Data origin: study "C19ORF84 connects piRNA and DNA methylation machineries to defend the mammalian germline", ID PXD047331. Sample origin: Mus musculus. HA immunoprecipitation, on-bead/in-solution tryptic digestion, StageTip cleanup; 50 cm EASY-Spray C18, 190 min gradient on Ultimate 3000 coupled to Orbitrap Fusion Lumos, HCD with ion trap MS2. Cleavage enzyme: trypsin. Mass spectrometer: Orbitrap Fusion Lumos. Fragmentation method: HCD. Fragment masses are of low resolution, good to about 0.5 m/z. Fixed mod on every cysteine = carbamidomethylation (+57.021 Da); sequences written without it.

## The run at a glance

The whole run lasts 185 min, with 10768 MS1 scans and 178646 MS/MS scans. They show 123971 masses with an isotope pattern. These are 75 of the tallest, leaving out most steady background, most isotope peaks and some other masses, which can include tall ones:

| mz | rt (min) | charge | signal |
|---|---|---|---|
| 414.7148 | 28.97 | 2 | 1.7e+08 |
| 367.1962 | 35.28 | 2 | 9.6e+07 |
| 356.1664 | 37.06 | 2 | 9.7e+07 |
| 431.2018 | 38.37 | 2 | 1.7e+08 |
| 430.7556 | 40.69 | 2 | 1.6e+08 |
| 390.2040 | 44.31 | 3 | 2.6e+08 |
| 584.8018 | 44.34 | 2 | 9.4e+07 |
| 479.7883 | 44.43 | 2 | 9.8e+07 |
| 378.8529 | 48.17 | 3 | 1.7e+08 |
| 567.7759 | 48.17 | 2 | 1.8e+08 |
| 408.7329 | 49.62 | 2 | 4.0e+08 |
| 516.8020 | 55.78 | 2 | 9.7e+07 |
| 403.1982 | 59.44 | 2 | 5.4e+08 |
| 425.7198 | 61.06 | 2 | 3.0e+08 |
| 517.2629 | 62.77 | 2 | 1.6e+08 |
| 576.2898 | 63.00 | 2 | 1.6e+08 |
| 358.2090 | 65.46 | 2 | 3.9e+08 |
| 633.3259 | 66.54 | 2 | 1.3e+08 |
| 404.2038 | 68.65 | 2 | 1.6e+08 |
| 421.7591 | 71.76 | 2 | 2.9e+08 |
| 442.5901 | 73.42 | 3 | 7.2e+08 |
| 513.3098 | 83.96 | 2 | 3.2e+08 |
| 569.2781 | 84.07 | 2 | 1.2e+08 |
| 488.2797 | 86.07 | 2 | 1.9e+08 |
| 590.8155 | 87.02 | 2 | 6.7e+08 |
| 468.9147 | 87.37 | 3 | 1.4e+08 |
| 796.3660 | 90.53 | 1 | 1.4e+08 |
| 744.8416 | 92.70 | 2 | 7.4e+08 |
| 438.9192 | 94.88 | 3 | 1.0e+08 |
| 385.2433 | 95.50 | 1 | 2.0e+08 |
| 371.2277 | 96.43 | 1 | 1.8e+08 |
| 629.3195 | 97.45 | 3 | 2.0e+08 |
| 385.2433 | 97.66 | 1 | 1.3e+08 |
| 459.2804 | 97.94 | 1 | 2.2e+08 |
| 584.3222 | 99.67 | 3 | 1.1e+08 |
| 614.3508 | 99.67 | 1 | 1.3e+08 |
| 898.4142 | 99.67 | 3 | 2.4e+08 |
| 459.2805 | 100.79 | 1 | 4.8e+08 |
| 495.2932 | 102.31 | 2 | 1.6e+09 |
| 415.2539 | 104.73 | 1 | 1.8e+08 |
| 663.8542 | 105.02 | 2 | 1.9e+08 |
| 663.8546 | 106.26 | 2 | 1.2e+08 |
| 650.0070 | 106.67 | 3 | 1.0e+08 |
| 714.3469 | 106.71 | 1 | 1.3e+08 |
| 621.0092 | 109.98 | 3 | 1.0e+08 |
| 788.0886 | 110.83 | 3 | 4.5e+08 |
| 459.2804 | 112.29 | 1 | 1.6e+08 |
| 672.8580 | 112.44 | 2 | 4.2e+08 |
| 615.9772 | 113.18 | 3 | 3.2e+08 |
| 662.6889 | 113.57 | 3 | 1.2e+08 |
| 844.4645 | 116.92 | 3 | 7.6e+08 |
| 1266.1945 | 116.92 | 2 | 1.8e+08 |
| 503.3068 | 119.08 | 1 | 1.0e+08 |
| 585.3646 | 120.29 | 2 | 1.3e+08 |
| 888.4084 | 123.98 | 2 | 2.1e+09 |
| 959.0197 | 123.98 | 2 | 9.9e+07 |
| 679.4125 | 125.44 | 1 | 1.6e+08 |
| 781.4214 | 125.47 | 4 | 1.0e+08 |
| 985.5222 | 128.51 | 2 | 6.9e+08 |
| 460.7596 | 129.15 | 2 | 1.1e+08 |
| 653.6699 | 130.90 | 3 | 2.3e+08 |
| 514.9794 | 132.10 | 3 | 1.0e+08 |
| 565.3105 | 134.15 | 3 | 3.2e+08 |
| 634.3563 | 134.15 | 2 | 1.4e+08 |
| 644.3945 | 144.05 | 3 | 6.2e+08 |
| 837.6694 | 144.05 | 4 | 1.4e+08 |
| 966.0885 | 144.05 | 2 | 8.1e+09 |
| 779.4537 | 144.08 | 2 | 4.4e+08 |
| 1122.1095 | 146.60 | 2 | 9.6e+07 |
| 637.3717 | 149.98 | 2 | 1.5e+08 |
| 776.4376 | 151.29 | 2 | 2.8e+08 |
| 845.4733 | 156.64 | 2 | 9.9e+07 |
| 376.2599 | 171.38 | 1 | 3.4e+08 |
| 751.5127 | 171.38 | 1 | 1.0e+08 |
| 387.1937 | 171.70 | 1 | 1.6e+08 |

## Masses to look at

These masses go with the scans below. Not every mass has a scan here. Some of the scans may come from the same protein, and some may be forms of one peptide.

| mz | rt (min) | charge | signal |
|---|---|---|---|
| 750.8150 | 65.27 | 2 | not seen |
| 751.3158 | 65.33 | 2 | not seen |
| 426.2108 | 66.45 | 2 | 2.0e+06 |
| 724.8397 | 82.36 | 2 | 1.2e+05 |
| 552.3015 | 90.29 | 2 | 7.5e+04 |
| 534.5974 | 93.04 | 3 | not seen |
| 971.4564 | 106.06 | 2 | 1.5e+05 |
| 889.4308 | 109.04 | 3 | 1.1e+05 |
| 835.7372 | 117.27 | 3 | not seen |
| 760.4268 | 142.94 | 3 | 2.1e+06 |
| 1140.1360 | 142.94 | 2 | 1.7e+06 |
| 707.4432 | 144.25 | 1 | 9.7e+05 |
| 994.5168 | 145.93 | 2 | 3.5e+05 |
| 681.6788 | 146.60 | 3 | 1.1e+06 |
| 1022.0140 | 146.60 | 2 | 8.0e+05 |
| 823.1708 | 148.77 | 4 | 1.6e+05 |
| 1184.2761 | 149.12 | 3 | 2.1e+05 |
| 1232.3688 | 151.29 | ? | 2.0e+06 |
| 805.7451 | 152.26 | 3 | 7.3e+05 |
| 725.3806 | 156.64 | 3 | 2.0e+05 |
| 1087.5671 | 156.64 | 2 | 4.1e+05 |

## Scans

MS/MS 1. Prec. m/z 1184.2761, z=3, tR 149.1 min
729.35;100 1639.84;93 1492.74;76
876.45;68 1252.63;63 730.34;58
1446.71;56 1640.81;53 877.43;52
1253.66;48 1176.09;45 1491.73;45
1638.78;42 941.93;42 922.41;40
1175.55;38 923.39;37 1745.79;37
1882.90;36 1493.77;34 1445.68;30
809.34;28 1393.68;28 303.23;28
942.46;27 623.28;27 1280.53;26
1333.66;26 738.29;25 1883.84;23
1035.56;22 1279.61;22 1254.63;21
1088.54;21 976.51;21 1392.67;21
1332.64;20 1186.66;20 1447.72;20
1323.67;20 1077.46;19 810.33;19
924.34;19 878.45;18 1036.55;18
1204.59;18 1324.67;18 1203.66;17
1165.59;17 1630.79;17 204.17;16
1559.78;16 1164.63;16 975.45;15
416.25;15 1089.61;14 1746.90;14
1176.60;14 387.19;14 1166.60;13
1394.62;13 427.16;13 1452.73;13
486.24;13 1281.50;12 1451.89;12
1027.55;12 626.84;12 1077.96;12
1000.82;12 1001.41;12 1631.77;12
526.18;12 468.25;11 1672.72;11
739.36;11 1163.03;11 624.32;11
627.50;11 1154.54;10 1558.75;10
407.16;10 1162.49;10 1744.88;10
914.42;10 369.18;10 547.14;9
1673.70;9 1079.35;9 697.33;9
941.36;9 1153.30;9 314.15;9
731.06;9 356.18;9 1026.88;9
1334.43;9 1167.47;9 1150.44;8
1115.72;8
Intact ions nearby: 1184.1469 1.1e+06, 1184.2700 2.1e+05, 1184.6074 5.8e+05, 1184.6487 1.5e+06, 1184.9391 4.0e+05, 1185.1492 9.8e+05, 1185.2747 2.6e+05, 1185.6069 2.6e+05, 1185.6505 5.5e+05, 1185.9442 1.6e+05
What it could be:
#1 QDYIDYSDSGKNTLVTEAVQAPQLAAEAVNVIK (prob. 90%)
Protein: H/ACA ribonucleoprotein complex subunit DKC1 (Dkc1, Q9ESX5)
Fragment matches: {"y(9)": 914.42, "y(10)": 1027.55, "y(12)": 1252.63, "y(12)²⁺": 626.84, "y(13)": 1323.67, "y(14)": 1451.89, "y(17)²⁺": 876.45, "y(19)²⁺": 976.51, "y(23)²⁺": 1204.59, "y(26)²⁺": 1333.66, "b(3)": 407.16, "b(18)²⁺": 1000.82, "b(21)²⁺": 1150.44, "b(27)-H2O²⁺": 1445.68, "y(12) M+1": 1253.66, "y(13) M+1": 1324.67, "y(14) M+1": 1452.73}

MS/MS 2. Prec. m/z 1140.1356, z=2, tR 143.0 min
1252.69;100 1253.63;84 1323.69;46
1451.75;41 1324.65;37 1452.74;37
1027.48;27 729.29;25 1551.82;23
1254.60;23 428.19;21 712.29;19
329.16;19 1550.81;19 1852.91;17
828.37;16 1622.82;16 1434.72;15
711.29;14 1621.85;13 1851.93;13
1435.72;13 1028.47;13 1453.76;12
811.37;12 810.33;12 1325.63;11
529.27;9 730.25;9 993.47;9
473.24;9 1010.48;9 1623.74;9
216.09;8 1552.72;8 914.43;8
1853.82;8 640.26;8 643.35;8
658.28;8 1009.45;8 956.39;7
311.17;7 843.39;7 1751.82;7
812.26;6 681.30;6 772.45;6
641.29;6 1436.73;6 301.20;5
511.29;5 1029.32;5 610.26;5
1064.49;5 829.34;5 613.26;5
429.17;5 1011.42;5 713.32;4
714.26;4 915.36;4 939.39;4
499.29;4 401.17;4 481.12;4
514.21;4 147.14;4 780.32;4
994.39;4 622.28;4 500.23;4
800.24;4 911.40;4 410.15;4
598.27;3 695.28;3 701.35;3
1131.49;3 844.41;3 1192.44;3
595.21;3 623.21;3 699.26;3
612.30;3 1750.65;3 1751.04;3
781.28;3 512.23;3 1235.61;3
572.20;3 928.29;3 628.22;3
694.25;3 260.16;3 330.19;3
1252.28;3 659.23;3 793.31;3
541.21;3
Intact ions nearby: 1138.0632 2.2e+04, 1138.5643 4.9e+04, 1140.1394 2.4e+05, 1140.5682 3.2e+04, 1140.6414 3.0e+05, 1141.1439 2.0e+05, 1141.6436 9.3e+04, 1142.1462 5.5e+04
Compared with scan 1, this peptide measures about 1271.55 Da lighter. Recurring here: scan 1's y(9), y(12), y(13) and y(14).
What it could be:
#1 NTLVTEAVQAPQLAAEAVNVIK (prob. 99%)
Protein: H/ACA ribonucleoprotein complex subunit DKC1 (Dkc1, Q9ESX5)
Fragment matches: {"y(1)": 147.14, "y(2)": 260.16, "y(4)": 473.24, "y(5)": 572.20, "y(6)": 643.35, "y(7)": 772.45, "y(8)": 843.39, "y(9)": 914.43, "y(12)": 1252.69, "y(13)": 1323.69, "y(14)": 1451.75, "y(15)": 1550.81, "y(16)": 1621.85, "y(17)": 1751.04, "y(18)": 1851.93, "b(2)": 216.09, "b(3)": 329.16, "b(4)": 428.19, "b(5)": 529.27, "b(6)": 658.28, "b(7)": 729.29, "b(8)": 828.37, "b(9)": 956.39, "b(14)": 1436.73, "y(14)-NH3": 1434.72, "b(3)-H2O": 311.17, "b(4)-H2O": 410.15, "b(5)-H2O": 511.29, "b(6)-H2O": 640.26, "b(7)-H2O": 711.29, "b(7)-NH3": 712.29, "b(8)-H2O": 810.33, "b(8)-NH3": 811.37, "b(9)-NH3": 939.39, "a(3)": 301.20, "a(7)": 701.35, "b(10)-NH3 or y(10)-NH3": 1010.48, "b(10) or y(10)": 1027.48, "b(4) M+1": 429.17, "b(6) M+1": 659.23, "b(7)-NH3 M+1": 713.32, "b(7) M+1": 730.25, "b(8)-NH3 M+1": 812.26, "b(8) M+1": 829.34, "y(8) M+1": 844.41, "y(9) M+1": 915.36, "y(12) M+1": 1253.63, "y(13) M+1": 1324.65, "y(14)-NH3 M+1": 1435.72, "y(14) M+1": 1452.74, "y(16) M+1": 1622.82, "y(18) M+1": 1852.91}

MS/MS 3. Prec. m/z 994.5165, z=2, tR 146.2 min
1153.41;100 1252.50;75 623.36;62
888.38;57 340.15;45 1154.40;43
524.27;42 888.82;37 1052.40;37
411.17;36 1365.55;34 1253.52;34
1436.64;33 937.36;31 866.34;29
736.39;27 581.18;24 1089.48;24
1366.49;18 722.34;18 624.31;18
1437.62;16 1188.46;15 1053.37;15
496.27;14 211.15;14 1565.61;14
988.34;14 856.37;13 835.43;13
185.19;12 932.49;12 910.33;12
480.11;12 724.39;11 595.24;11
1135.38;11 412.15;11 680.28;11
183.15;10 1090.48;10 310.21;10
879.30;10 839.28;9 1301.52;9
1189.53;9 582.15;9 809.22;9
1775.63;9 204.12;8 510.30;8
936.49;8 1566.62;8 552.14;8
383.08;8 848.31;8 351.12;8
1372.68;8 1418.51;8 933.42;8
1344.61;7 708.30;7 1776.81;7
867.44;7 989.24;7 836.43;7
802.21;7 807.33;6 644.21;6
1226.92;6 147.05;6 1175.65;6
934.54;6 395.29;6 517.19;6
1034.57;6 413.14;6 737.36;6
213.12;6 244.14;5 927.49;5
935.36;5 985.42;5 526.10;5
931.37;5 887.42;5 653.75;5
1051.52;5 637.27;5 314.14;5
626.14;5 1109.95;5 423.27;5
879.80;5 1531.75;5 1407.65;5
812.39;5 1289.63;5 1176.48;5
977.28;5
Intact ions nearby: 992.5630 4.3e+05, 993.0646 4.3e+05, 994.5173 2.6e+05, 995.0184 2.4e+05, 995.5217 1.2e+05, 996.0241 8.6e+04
What it could be:
#1 VLPLEALVTDAGEVTEM[Oxidation]GK (prob. 99%)
Protein: Stalled ribosome sensor GCN1 (Gcn1, E9PVA8)
Fragment matches: {"y(1)": 147.05, "y(2)": 204.12, "y(3)": 351.12, "y(4)": 480.11, "y(5)": 581.18, "y(6)": 680.28, "y(7)": 809.22, "y(8)": 866.34, "y(9)": 937.36, "y(10)": 1052.40, "y(11)": 1153.41, "y(12)": 1252.50, "y(13)": 1365.55, "y(14)": 1436.64, "y(15)": 1565.61, "y(17)²⁺": 888.38, "b(2)": 213.12, "b(3)": 310.21, "b(4)": 423.27, "b(5)": 552.14, "b(6)": 623.36, "b(7)": 736.39, "b(8)": 835.43, "b(9)": 936.49, "b(10)": 1051.52, "b(14)": 1407.65, "y(8)-H2O": 848.31, "y(11)-H2O": 1135.38, "a(2)": 185.19, "a(4)": 395.29, "a(5)": 524.27, "a(6)": 595.24, "p-H2O²⁺": 985.42, "y(5) M+1": 582.15, "b(6) M+1": 624.31, "b(7) M+1": 737.36, "b(8) M+1": 836.43, "y(8) M+1": 867.44, "y(10) M+1": 1053.37, "y(11) M+1": 1154.40, "y(12) M+1": 1253.52, "y(13) M+1": 1366.49, "y(14) M+1": 1437.62, "y(15) M+1": 1566.62}

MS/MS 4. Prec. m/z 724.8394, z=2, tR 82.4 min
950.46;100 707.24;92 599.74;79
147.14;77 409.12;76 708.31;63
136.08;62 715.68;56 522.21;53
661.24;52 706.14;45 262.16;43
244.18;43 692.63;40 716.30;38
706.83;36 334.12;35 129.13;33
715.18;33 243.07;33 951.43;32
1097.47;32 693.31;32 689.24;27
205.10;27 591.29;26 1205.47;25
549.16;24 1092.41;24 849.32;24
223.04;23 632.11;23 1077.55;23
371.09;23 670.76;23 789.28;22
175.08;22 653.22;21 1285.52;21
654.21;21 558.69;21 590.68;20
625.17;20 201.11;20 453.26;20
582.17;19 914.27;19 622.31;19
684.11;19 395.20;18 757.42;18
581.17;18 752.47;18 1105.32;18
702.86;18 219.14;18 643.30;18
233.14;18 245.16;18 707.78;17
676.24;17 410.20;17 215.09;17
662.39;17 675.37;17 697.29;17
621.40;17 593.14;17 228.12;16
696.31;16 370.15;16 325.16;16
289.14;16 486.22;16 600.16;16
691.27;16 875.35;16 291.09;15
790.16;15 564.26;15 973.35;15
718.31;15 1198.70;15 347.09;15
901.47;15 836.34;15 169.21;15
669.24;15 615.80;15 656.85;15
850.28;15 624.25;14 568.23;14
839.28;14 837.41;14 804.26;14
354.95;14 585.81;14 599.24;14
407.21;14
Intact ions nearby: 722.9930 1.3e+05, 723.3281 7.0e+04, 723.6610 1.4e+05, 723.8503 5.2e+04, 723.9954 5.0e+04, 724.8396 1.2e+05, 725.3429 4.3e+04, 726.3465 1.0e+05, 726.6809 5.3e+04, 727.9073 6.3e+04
What it could be:
#1 YSTM[Oxidation]NQSVLFDK (prob. 99%)
Protein: ATPase family AAA domain-containing protein 2 (Atad2, G3X963)
Fragment matches: {"y(1)": 147.14, "y(2)": 262.16, "y(3)": 409.12, "y(4)": 522.21, "y(5)": 621.40, "y(6)": 708.31, "y(7)": 836.34, "y(8)": 950.46, "y(9)": 1097.47, "y(10)²⁺": 599.74, "y(11)": 1285.52, "y(11)²⁺": 643.30, "y(1)-H2O": 129.13, "y(6)-NH3": 691.27, "b(2)-H2O": 233.14, "b(3)-H2O": 334.12, "a(2)": 223.04, "p-H2O²⁺": 715.68, "y(3) M+1": 410.20, "y(8) M+1": 951.43}

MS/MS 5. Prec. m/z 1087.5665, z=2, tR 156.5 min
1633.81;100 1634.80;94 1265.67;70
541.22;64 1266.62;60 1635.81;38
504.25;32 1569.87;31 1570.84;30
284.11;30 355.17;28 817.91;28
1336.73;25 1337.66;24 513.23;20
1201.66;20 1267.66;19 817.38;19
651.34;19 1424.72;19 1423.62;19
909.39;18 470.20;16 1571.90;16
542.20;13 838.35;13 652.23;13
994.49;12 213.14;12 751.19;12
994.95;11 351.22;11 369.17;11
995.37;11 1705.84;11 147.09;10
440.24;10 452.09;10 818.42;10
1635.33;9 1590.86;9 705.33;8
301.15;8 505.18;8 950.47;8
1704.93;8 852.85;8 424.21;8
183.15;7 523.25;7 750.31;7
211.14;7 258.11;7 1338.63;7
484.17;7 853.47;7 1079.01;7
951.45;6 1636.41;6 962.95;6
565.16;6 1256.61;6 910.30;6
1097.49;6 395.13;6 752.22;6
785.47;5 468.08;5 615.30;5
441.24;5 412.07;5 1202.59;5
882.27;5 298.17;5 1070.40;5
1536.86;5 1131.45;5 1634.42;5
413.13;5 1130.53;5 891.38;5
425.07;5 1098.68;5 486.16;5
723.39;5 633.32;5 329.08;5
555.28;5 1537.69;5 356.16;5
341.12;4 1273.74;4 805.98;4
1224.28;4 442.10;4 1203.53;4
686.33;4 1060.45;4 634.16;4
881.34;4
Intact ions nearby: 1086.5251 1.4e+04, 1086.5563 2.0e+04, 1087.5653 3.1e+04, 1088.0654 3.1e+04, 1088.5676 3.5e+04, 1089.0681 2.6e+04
What it could be:
#1 GEPDAAPLSAPAFSLVFPM[Oxidation]LK (prob. 99%)
Protein: Stalled ribosome sensor GCN1 (Gcn1, E9PVA8)
Fragment matches: {"y(1)": 147.09, "y(4)": 504.25, "y(5)": 651.34, "y(6)": 750.31, "y(8)": 950.47, "y(9)": 1097.49, "y(11)": 1265.67, "y(12)": 1336.73, "y(13)": 1423.62, "y(14)": 1536.86, "y(15)": 1633.81, "y(15)²⁺": 817.91, "y(16)": 1704.93, "y(19)²⁺": 994.49, "b(3)": 284.11, "b(5)": 470.20, "b(6)": 541.22, "b(9)": 838.35, "b(10)": 909.39, "b(15)": 1424.72, "y(4)-H2O": 486.16, "b(5)-H2O": 452.09, "b(6)-H2O": 523.25, "b(10)-H2O": 891.38, "a(6)": 513.23, "a(8)": 723.39, "y(4) M+1": 505.18, "b(6) M+1": 542.20, "b(10) M+1": 910.30, "y(9) M+1": 1098.68, "y(11) M+1": 1266.62, "y(12) M+1": 1337.66, "y(14) M+1": 1537.69, "y(16) M+1": 1705.84}

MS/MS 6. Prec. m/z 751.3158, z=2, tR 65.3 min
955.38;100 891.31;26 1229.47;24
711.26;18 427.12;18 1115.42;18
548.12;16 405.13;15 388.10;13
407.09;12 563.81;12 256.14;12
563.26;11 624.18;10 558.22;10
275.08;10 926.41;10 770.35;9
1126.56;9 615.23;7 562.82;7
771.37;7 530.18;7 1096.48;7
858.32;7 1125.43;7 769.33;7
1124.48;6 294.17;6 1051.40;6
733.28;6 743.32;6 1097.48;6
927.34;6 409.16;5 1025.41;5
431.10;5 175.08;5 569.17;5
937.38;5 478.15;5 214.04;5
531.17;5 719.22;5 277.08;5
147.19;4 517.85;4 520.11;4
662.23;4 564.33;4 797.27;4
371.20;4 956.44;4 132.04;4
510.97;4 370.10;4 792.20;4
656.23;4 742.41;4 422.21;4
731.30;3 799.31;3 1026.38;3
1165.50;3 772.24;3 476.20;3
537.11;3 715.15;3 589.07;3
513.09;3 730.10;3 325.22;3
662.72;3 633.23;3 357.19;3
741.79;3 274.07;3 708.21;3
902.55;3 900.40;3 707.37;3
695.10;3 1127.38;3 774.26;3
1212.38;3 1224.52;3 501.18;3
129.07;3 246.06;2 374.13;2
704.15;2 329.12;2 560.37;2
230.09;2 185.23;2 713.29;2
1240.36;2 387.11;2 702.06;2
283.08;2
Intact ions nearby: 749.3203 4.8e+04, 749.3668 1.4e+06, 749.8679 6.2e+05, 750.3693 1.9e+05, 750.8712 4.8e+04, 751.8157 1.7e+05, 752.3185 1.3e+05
What it could be:
#1 M[Oxidation]EQAVENFNCSR isolated at M+1 (prob. 85%)
Protein: ATPase family AAA domain-containing protein 2 (Atad2, G3X963)
Fragment matches: {"y(1)": 175.08, "y(3)": 422.21, "y(6)": 797.27, "y(7)": 926.41, "y(8)": 1025.41, "y(9)": 1096.48, "y(10)": 1224.52, "b(2)": 277.08, "b(3)": 405.13, "b(4)": 476.20, "b(6)": 704.15, "b(3)-H2O": 387.11, "b(3)-NH3": 388.10, "b(5)-NH3": 558.22, "y(7) M+1": 927.34, "y(8) M+1": 1026.38, "y(9) M+1": 1097.48}

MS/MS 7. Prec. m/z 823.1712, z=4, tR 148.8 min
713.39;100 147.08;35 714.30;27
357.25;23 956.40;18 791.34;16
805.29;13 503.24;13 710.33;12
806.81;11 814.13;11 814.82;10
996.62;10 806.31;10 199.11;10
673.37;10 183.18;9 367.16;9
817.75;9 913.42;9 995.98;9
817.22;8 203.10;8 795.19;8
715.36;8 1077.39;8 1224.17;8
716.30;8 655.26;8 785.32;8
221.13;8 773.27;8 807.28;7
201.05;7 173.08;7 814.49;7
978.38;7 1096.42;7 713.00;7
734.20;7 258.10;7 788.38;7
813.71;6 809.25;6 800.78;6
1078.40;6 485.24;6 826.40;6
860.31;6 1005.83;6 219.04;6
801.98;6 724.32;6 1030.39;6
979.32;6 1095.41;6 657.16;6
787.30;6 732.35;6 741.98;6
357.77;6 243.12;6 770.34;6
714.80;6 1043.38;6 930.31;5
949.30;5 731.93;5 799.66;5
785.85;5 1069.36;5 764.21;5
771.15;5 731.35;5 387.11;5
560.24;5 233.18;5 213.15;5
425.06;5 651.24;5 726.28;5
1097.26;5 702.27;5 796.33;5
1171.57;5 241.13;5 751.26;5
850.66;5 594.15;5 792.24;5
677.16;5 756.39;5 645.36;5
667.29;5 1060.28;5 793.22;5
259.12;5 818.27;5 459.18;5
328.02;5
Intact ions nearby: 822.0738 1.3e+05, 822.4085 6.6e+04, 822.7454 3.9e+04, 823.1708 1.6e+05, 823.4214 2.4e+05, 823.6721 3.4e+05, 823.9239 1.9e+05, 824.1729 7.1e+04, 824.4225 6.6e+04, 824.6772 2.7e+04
What it could be:
#1 ELLM[Oxidation]GIFEM[Oxidation]GWEKPSPIQEESIPIALSGR (prob. 99%)
Protein: Probable ATP-dependent RNA helicase DDX6 (Ddx6, P54823)
Fragment matches: {"y(7)": 713.39, "y(7)²⁺": 357.25, "y(8)": 826.40, "y(9)": 913.42, "y(11)": 1171.57, "b(2)": 243.12, "b(5)": 560.24, "b(6)": 673.37, "b(9)": 1096.42, "b(17)²⁺": 995.98, "y(5) or b(4)": 503.24, "y(7) M+1": 714.30, "b(9) M+1": 1097.26}

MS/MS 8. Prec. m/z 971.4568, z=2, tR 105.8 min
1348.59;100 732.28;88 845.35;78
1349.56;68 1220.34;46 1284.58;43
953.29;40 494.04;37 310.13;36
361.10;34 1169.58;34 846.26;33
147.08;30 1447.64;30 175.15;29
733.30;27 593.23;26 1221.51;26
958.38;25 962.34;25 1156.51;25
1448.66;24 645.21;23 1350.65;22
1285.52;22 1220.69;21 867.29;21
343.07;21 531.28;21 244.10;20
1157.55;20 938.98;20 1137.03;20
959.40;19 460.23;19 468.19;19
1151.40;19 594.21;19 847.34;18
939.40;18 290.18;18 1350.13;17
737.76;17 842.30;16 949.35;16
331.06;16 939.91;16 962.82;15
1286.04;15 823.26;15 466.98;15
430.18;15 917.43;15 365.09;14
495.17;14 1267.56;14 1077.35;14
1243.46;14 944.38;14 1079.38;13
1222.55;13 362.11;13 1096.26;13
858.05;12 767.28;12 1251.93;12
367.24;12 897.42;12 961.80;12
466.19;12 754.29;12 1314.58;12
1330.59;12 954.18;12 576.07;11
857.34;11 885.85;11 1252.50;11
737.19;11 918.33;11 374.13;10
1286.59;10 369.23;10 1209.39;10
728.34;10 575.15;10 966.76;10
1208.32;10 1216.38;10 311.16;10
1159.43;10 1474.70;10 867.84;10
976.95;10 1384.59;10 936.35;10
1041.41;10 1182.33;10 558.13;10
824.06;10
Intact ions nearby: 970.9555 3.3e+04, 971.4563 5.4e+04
What it could be:
#1 YSNEVQDM[Oxidation]ILSNAVADR isolated at M+1 (prob. 99%)
Protein: Stalled ribosome sensor GCN1 (Gcn1, E9PVA8)
Fragment matches: {"y(1)": 175.15, "y(2)": 290.18, "y(3)": 361.10, "y(4)": 460.23, "y(5)": 531.28, "y(6)": 645.21, "y(7)": 732.28, "y(8)": 845.35, "y(9)": 958.38, "y(11)": 1220.34, "y(12)": 1348.59, "y(13)": 1447.64, "b(3)": 365.09, "b(4)": 494.04, "b(5)": 593.23, "b(10)": 1209.39, "y(3)-H2O": 343.07, "y(12)-H2O": 1330.59, "b(5)-H2O": 575.15, "b(5)-NH3": 576.07, "b(9)-NH3": 1079.38, "a(4)": 466.19, "p-H2O²⁺": 961.80, "b(4) M+1": 495.17, "y(7) M+1": 733.30, "y(8) M+1": 846.26, "y(9) M+1": 959.40, "y(12) M+1": 1349.56, "y(13) M+1": 1448.66}

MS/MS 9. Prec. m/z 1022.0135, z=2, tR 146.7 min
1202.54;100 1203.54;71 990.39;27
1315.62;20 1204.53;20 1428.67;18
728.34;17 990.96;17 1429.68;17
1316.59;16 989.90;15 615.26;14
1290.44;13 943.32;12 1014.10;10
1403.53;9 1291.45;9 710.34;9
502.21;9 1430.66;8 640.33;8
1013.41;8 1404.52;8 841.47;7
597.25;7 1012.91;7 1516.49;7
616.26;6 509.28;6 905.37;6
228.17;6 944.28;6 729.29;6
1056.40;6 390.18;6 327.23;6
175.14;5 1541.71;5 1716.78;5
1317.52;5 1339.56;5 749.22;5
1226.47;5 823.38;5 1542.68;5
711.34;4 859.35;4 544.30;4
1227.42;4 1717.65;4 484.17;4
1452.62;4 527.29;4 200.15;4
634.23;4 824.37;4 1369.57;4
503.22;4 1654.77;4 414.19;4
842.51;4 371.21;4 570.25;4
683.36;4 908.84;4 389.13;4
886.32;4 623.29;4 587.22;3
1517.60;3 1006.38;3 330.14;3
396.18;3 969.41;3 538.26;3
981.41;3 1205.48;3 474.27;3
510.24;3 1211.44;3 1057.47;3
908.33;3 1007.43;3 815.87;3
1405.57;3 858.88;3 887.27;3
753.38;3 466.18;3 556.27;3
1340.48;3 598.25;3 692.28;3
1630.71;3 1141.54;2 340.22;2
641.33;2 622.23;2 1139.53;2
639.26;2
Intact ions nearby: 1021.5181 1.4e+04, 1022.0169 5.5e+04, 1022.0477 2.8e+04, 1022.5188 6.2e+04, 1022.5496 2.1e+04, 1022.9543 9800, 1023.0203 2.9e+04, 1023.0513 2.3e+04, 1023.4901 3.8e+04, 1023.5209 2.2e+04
What it could be:
#1 NLVSLLLSM[Oxidation]LGHDEDNTR (prob. 99%)
Protein: Stalled ribosome sensor GCN1 (Gcn1, E9PVA8)
Fragment matches: {"y(1)": 175.14, "y(3)": 390.18, "y(5)": 634.23, "y(6)": 749.22, "y(7)": 886.32, "y(8)": 943.32, "y(9)": 1056.40, "y(11)": 1290.44, "y(12)": 1403.53, "y(15)": 1716.78, "y(15)²⁺": 858.88, "b(2)": 228.17, "b(3)": 327.23, "b(4)": 414.19, "b(5)": 527.29, "b(6)": 640.33, "b(7)": 753.38, "b(4)-H2O": 396.18, "b(5)-H2O": 509.28, "b(6)-NH3": 623.29, "b(8)-NH3": 823.38, "b(9)-H2O": 969.41, "b(11)-H2O": 1139.53, "a(2)": 200.15, "p-H2O²⁺": 1012.91, "b(6) M+1": 641.33, "y(8) M+1": 944.28, "y(9) M+1": 1057.47, "y(11) M+1": 1291.45, "y(12) M+1": 1404.52, "y(15) M+1": 1717.65}

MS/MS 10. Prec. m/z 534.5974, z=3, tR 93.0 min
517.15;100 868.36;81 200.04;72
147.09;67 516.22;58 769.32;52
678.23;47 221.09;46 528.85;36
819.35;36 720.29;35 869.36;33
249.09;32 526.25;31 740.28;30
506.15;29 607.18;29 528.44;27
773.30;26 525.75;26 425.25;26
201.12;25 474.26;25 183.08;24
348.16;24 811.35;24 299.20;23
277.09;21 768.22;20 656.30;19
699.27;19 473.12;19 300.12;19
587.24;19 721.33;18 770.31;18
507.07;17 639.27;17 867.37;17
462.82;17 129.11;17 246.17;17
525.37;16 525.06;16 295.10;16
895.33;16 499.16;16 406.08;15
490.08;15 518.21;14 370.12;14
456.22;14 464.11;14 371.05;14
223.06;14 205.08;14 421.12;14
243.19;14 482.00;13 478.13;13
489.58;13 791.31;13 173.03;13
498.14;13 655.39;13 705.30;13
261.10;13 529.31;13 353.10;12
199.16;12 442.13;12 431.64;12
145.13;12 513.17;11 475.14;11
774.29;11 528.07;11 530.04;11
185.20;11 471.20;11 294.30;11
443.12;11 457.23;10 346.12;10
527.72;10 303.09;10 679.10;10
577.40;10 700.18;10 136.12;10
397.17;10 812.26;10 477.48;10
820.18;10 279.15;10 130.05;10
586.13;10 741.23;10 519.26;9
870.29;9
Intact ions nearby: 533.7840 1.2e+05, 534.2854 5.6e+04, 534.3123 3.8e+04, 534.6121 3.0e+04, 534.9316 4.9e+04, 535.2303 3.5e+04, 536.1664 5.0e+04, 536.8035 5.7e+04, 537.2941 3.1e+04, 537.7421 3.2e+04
What it could be:
#1 CM[Oxidation]LDAALATLNAHGK (prob. 99%)
Protein: Stalled ribosome sensor GCN1 (Gcn1, E9PVA8)
Fragment matches: {"y(1)": 147.09, "y(5)": 526.25, "y(6)": 639.27, "y(8)": 811.35, "y(9)²⁺": 462.82, "b(3)": 421.12, "b(5)": 607.18, "b(6)": 678.23, "b(7)": 791.31, "b(8)²⁺": 431.64, "y(1)-H2O": 129.11, "p-H2O³⁺": 528.85, "b(6) M+1": 679.10, "y(8) M+1": 812.26}

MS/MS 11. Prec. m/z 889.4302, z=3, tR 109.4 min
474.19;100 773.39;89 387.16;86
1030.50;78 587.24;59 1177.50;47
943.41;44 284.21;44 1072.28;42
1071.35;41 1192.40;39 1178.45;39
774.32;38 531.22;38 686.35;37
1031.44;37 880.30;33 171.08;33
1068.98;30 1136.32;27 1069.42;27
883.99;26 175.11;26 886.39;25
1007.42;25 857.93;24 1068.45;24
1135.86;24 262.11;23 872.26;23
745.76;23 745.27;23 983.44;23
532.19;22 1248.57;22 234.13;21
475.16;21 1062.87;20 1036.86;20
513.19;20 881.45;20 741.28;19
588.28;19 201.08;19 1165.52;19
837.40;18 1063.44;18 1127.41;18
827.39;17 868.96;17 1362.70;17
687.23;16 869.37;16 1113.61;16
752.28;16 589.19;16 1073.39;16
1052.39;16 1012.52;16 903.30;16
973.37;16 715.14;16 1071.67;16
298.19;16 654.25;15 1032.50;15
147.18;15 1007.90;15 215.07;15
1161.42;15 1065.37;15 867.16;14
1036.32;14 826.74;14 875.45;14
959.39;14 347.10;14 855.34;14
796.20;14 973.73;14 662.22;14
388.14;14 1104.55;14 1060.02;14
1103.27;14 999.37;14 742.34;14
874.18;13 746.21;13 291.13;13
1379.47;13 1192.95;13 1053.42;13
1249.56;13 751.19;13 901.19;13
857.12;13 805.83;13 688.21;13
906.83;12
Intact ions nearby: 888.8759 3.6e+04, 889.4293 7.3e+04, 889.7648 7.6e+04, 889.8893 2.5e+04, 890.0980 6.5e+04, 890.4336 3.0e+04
What it could be:
#1 ITTQSPLNQSSM[Oxidation]NAM[Oxidation]GSLSVLSPDR (prob. 99%)
Protein: Stalled ribosome sensor GCN1 (Gcn1, E9PVA8)
Fragment matches: {"y(1)": 175.11, "y(3)": 387.16, "y(4)": 474.19, "y(5)": 587.24, "y(6)": 686.35, "y(7)": 773.39, "y(8)": 886.39, "y(9)": 973.37, "y(10)": 1030.50, "y(11)": 1177.50, "y(12)": 1248.57, "y(13)": 1362.70, "y(17)²⁺": 906.83, "y(20)²⁺": 1068.98, "b(2)": 215.07, "b(5)": 531.22, "b(7)": 741.28, "b(8)": 855.34, "b(9)": 983.44, "b(14)²⁺": 745.27, "y(10)-H2O": 1012.52, "b(5)-H2O": 513.19, "b(8)-H2O": 837.40, "a(8)": 827.39, "y(3) M+1": 388.14, "y(4) M+1": 475.16, "y(5) M+1": 588.28, "y(6) M+1": 687.23, "y(7) M+1": 774.32, "y(10) M+1": 1031.44, "y(11) M+1": 1178.45, "y(12) M+1": 1249.56}

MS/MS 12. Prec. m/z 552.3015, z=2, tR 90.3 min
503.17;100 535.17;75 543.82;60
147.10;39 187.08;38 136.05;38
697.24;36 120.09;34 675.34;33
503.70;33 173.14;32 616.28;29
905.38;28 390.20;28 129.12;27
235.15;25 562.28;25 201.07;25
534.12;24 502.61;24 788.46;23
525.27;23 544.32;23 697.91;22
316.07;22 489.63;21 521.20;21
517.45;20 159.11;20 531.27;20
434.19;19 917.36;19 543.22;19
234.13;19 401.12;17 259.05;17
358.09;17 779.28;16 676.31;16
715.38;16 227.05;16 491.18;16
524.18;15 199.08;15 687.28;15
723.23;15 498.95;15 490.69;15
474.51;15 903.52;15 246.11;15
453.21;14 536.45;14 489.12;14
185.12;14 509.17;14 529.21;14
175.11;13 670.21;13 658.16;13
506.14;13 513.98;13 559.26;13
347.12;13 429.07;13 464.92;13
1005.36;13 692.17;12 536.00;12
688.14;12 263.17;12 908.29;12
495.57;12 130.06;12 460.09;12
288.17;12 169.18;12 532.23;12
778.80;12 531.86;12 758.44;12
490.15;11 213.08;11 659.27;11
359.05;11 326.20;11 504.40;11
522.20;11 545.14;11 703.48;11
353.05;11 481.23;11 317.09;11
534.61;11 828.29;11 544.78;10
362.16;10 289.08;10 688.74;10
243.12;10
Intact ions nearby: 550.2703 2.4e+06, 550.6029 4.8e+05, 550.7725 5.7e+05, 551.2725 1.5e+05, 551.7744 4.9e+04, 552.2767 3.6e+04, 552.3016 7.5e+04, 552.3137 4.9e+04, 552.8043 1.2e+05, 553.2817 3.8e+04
What it could be:
#1 GEELLQSLSK (prob. 99%)
Protein: Stalled ribosome sensor GCN1 (Gcn1, E9PVA8)
Fragment matches: {"y(1)": 147.10, "y(2)": 234.13, "y(3)": 347.12, "y(4)": 434.19, "y(5)": 562.28, "y(6)": 675.34, "y(7)": 788.46, "b(2)": 187.08, "b(3)": 316.07, "y(1)-H2O": 129.12, "a(2)": 159.11, "a(3)": 288.17, "p-H2O²⁺": 543.22, "y(6) M+1": 676.31}

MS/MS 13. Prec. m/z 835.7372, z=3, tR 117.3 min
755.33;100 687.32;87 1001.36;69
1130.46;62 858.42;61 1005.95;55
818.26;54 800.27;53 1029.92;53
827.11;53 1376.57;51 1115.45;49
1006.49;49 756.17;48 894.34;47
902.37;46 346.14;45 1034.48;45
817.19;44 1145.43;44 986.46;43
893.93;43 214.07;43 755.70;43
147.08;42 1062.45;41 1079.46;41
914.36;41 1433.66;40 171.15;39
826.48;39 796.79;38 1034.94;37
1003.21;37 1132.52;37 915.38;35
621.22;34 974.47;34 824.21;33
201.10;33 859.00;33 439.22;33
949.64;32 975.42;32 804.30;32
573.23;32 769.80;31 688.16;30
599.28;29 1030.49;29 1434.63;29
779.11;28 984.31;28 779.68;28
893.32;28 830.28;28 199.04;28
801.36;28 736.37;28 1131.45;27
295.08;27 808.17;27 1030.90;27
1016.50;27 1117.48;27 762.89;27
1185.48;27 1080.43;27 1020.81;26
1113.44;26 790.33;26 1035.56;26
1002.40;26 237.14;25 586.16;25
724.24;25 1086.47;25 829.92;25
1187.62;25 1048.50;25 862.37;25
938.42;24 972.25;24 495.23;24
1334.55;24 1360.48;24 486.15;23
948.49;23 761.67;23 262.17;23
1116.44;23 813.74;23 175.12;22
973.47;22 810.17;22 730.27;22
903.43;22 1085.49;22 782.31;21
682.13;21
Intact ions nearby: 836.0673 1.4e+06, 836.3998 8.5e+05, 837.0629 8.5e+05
What it could be:
#1 KLEDLGVFNETEESNLTM[Oxidation]YTR (prob. 90%)
Protein: ATPase family AAA domain-containing protein 2 (Atad2, G3X963)
Fragment matches: {"y(1)": 175.12, "y(3)": 439.22, "y(4)": 586.16, "y(5)": 687.32, "y(6)": 800.27, "y(7)": 914.36, "y(8)": 1001.36, "y(9)": 1130.46, "y(11)": 1360.48, "y(19)²⁺": 1132.52, "b(4)": 486.15, "b(5)": 599.28, "b(7)": 755.33, "b(8)": 902.37, "b(9)": 1016.50, "b(10)": 1145.43, "b(10)²⁺": 573.23, "b(14)²⁺": 796.79, "b(18)²⁺": 1034.48, "b(19)²⁺": 1115.45, "y(6)-H2O": 782.31, "y(8)-NH3": 984.31, "y(9)-NH3": 1113.44, "y(12)-H2O²⁺": 736.37, "a(2)": 214.07, "p-H2O³⁺": 829.92, "y(5) M+1": 688.16, "y(6) M+1": 801.36, "b(8) M+1": 903.43, "y(8) M+1": 1002.40, "y(9) M+1": 1131.45}

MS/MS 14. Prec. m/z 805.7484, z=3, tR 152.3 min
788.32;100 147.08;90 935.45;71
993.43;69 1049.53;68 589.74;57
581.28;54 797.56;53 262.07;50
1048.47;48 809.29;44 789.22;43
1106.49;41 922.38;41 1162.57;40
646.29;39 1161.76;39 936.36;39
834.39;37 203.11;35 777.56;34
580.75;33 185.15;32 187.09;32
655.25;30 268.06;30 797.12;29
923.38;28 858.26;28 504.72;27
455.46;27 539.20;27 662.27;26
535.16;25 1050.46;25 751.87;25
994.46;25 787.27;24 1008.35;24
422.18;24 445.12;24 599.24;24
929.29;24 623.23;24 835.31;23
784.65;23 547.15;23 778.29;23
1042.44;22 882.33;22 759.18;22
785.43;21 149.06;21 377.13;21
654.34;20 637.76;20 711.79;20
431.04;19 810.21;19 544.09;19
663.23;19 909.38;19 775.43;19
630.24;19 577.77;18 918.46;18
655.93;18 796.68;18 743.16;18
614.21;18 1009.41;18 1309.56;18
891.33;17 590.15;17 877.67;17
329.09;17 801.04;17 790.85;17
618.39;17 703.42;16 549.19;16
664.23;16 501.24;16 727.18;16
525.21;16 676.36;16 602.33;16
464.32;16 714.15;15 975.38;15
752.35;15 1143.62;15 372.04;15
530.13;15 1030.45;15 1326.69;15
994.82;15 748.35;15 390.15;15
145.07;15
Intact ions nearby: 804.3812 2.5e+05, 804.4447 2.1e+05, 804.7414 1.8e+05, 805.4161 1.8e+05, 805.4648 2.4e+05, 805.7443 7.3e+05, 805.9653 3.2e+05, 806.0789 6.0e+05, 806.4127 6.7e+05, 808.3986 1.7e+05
What it could be:
#1 QDQIHSSIVSTLLALM[Oxidation]DGLDSR (prob. 99%)
Protein: ATPase family AAA domain-containing protein 2 (Atad2, G3X963)
Fragment matches: {"y(2)": 262.07, "y(3)": 377.13, "y(5)": 547.15, "y(6)": 662.27, "y(7)": 809.29, "y(8)": 922.38, "y(9)": 993.43, "y(10)": 1106.49, "b(3)": 372.04, "b(8)": 909.38, "b(8)²⁺": 455.46, "b(9)²⁺": 504.72, "b(11)²⁺": 599.24, "b(12)": 1309.56, "b(12)²⁺": 655.25, "b(13)²⁺": 711.79, "b(16)²⁺": 877.67, "b(17)²⁺": 935.45, "y(9)-H2O": 975.38, "b(7)-H2O": 778.29, "b(11)-H2O²⁺": 589.74, "b(12)-H2O²⁺": 646.29, "y(7) M+1": 810.21, "y(8) M+1": 923.38, "y(9) M+1": 994.46}

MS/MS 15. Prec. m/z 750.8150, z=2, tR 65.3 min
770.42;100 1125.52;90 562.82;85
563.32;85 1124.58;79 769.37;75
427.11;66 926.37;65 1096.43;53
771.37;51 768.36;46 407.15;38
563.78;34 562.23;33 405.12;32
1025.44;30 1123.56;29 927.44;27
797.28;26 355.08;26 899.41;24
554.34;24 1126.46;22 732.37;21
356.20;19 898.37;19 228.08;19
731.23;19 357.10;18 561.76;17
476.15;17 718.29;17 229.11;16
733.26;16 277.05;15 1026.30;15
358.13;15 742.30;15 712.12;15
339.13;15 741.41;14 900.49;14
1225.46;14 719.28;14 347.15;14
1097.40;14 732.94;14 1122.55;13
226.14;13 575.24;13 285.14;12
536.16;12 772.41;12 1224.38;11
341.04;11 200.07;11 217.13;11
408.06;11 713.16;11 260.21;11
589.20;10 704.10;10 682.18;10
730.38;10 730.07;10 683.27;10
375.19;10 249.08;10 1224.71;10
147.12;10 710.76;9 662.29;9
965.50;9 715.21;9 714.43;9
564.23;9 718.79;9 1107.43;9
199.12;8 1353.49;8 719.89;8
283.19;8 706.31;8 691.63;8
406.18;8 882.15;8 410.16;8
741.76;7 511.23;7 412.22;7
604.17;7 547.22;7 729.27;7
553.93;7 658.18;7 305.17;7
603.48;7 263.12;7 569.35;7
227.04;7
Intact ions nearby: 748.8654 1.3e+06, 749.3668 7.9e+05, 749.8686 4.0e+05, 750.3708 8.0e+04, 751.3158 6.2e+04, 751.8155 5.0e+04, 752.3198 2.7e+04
What it could be:
#1 M[Oxidation]EQAVENFNCSR (prob. 90%)
Protein: ATPase family AAA domain-containing protein 2 (Atad2, G3X963)
Fragment matches: {"y(4)": 536.16, "y(5)": 683.27, "y(6)": 797.28, "y(7)": 926.37, "y(8)": 1025.44, "y(9)": 1096.43, "y(11)": 1353.49, "b(2)": 277.05, "b(3)": 405.12, "b(4)": 476.15, "b(5)": 575.24, "b(8)": 965.50, "a(2)": 249.08, "a(5)": 547.22, "p-H2O²⁺": 741.76, "b(3) M+1": 406.18, "y(7) M+1": 927.44, "y(8) M+1": 1026.30, "y(9) M+1": 1097.40}

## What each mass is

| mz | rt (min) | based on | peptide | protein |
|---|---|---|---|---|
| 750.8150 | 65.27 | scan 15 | M[Oxidation]EQAVENFNCSR | Atad2 |
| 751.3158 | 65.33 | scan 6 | M[Oxidation]EQAVENFNCSR isolated at M+1 | Atad2 |
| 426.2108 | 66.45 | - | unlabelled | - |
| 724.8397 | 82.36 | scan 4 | YSTM[Oxidation]NQSVLFDK | Atad2 |
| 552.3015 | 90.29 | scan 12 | GEELLQSLSK | Gcn1 |
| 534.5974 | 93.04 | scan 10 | CM[Oxidation]LDAALATLNAHGK | Gcn1 |
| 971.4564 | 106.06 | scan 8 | YSNEVQDM[Oxidation]ILSNAVADR isolated at M+1 | Gcn1 |
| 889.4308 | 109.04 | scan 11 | ITTQSPLNQSSM[Oxidation]NAM[Oxidation]GSLSVLSPDR | Gcn1 |
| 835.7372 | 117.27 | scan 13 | KLEDLGVFNETEESNLTM[Oxidation]YTR | Atad2 |
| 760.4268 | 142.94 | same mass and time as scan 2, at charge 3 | NTLVTEAVQAPQLAAEAVNVIK | Dkc1 |
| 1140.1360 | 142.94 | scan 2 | NTLVTEAVQAPQLAAEAVNVIK | Dkc1 |
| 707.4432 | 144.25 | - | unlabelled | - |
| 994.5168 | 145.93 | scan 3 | VLPLEALVTDAGEVTEM[Oxidation]GK | Gcn1 |
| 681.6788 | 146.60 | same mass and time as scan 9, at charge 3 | NLVSLLLSM[Oxidation]LGHDEDNTR | Gcn1 |
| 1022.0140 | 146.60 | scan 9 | NLVSLLLSM[Oxidation]LGHDEDNTR | Gcn1 |
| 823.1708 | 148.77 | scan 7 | ELLM[Oxidation]GIFEM[Oxidation]GWEKPSPIQEESIPIALSGR | Ddx6 |
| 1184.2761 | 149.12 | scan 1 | QDYIDYSDSGKNTLVTEAVQAPQLAAEAVNVIK | Dkc1 |
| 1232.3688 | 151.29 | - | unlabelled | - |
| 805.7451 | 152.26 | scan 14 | QDQIHSSIVSTLLALM[Oxidation]DGLDSR | Atad2 |
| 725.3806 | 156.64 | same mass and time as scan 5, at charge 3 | GEPDAAPLSAPAFSLVFPM[Oxidation]LK | Gcn1 |
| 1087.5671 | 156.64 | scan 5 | GEPDAAPLSAPAFSLVFPM[Oxidation]LK | Gcn1 |

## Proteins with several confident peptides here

- Scans 1 and 2: 2 peptides of H/ACA ribonucleoprotein complex subunit DKC1 (Dkc1, Q9ESX5). These scans cover residues 414-446 of its 509 residues.
- Scans 3, 5, 8, 9, 10, 11 and 12: 7 peptides of Stalled ribosome sensor GCN1 (Gcn1, E9PVA8). These scans cover residues 617-635, 713-737, 966-986, 1275-1289, 2426-2443, 2505-2521 and 2625-2634 of its 2671 residues.
- Scans 4, 6, 13, 14 and 15: 4 peptides of ATPase family AAA domain-containing protein 2 (Atad2, G3X963). These scans cover residues 162-173, 199-219, 523-544 and 1352-1363 of its 1364 residues.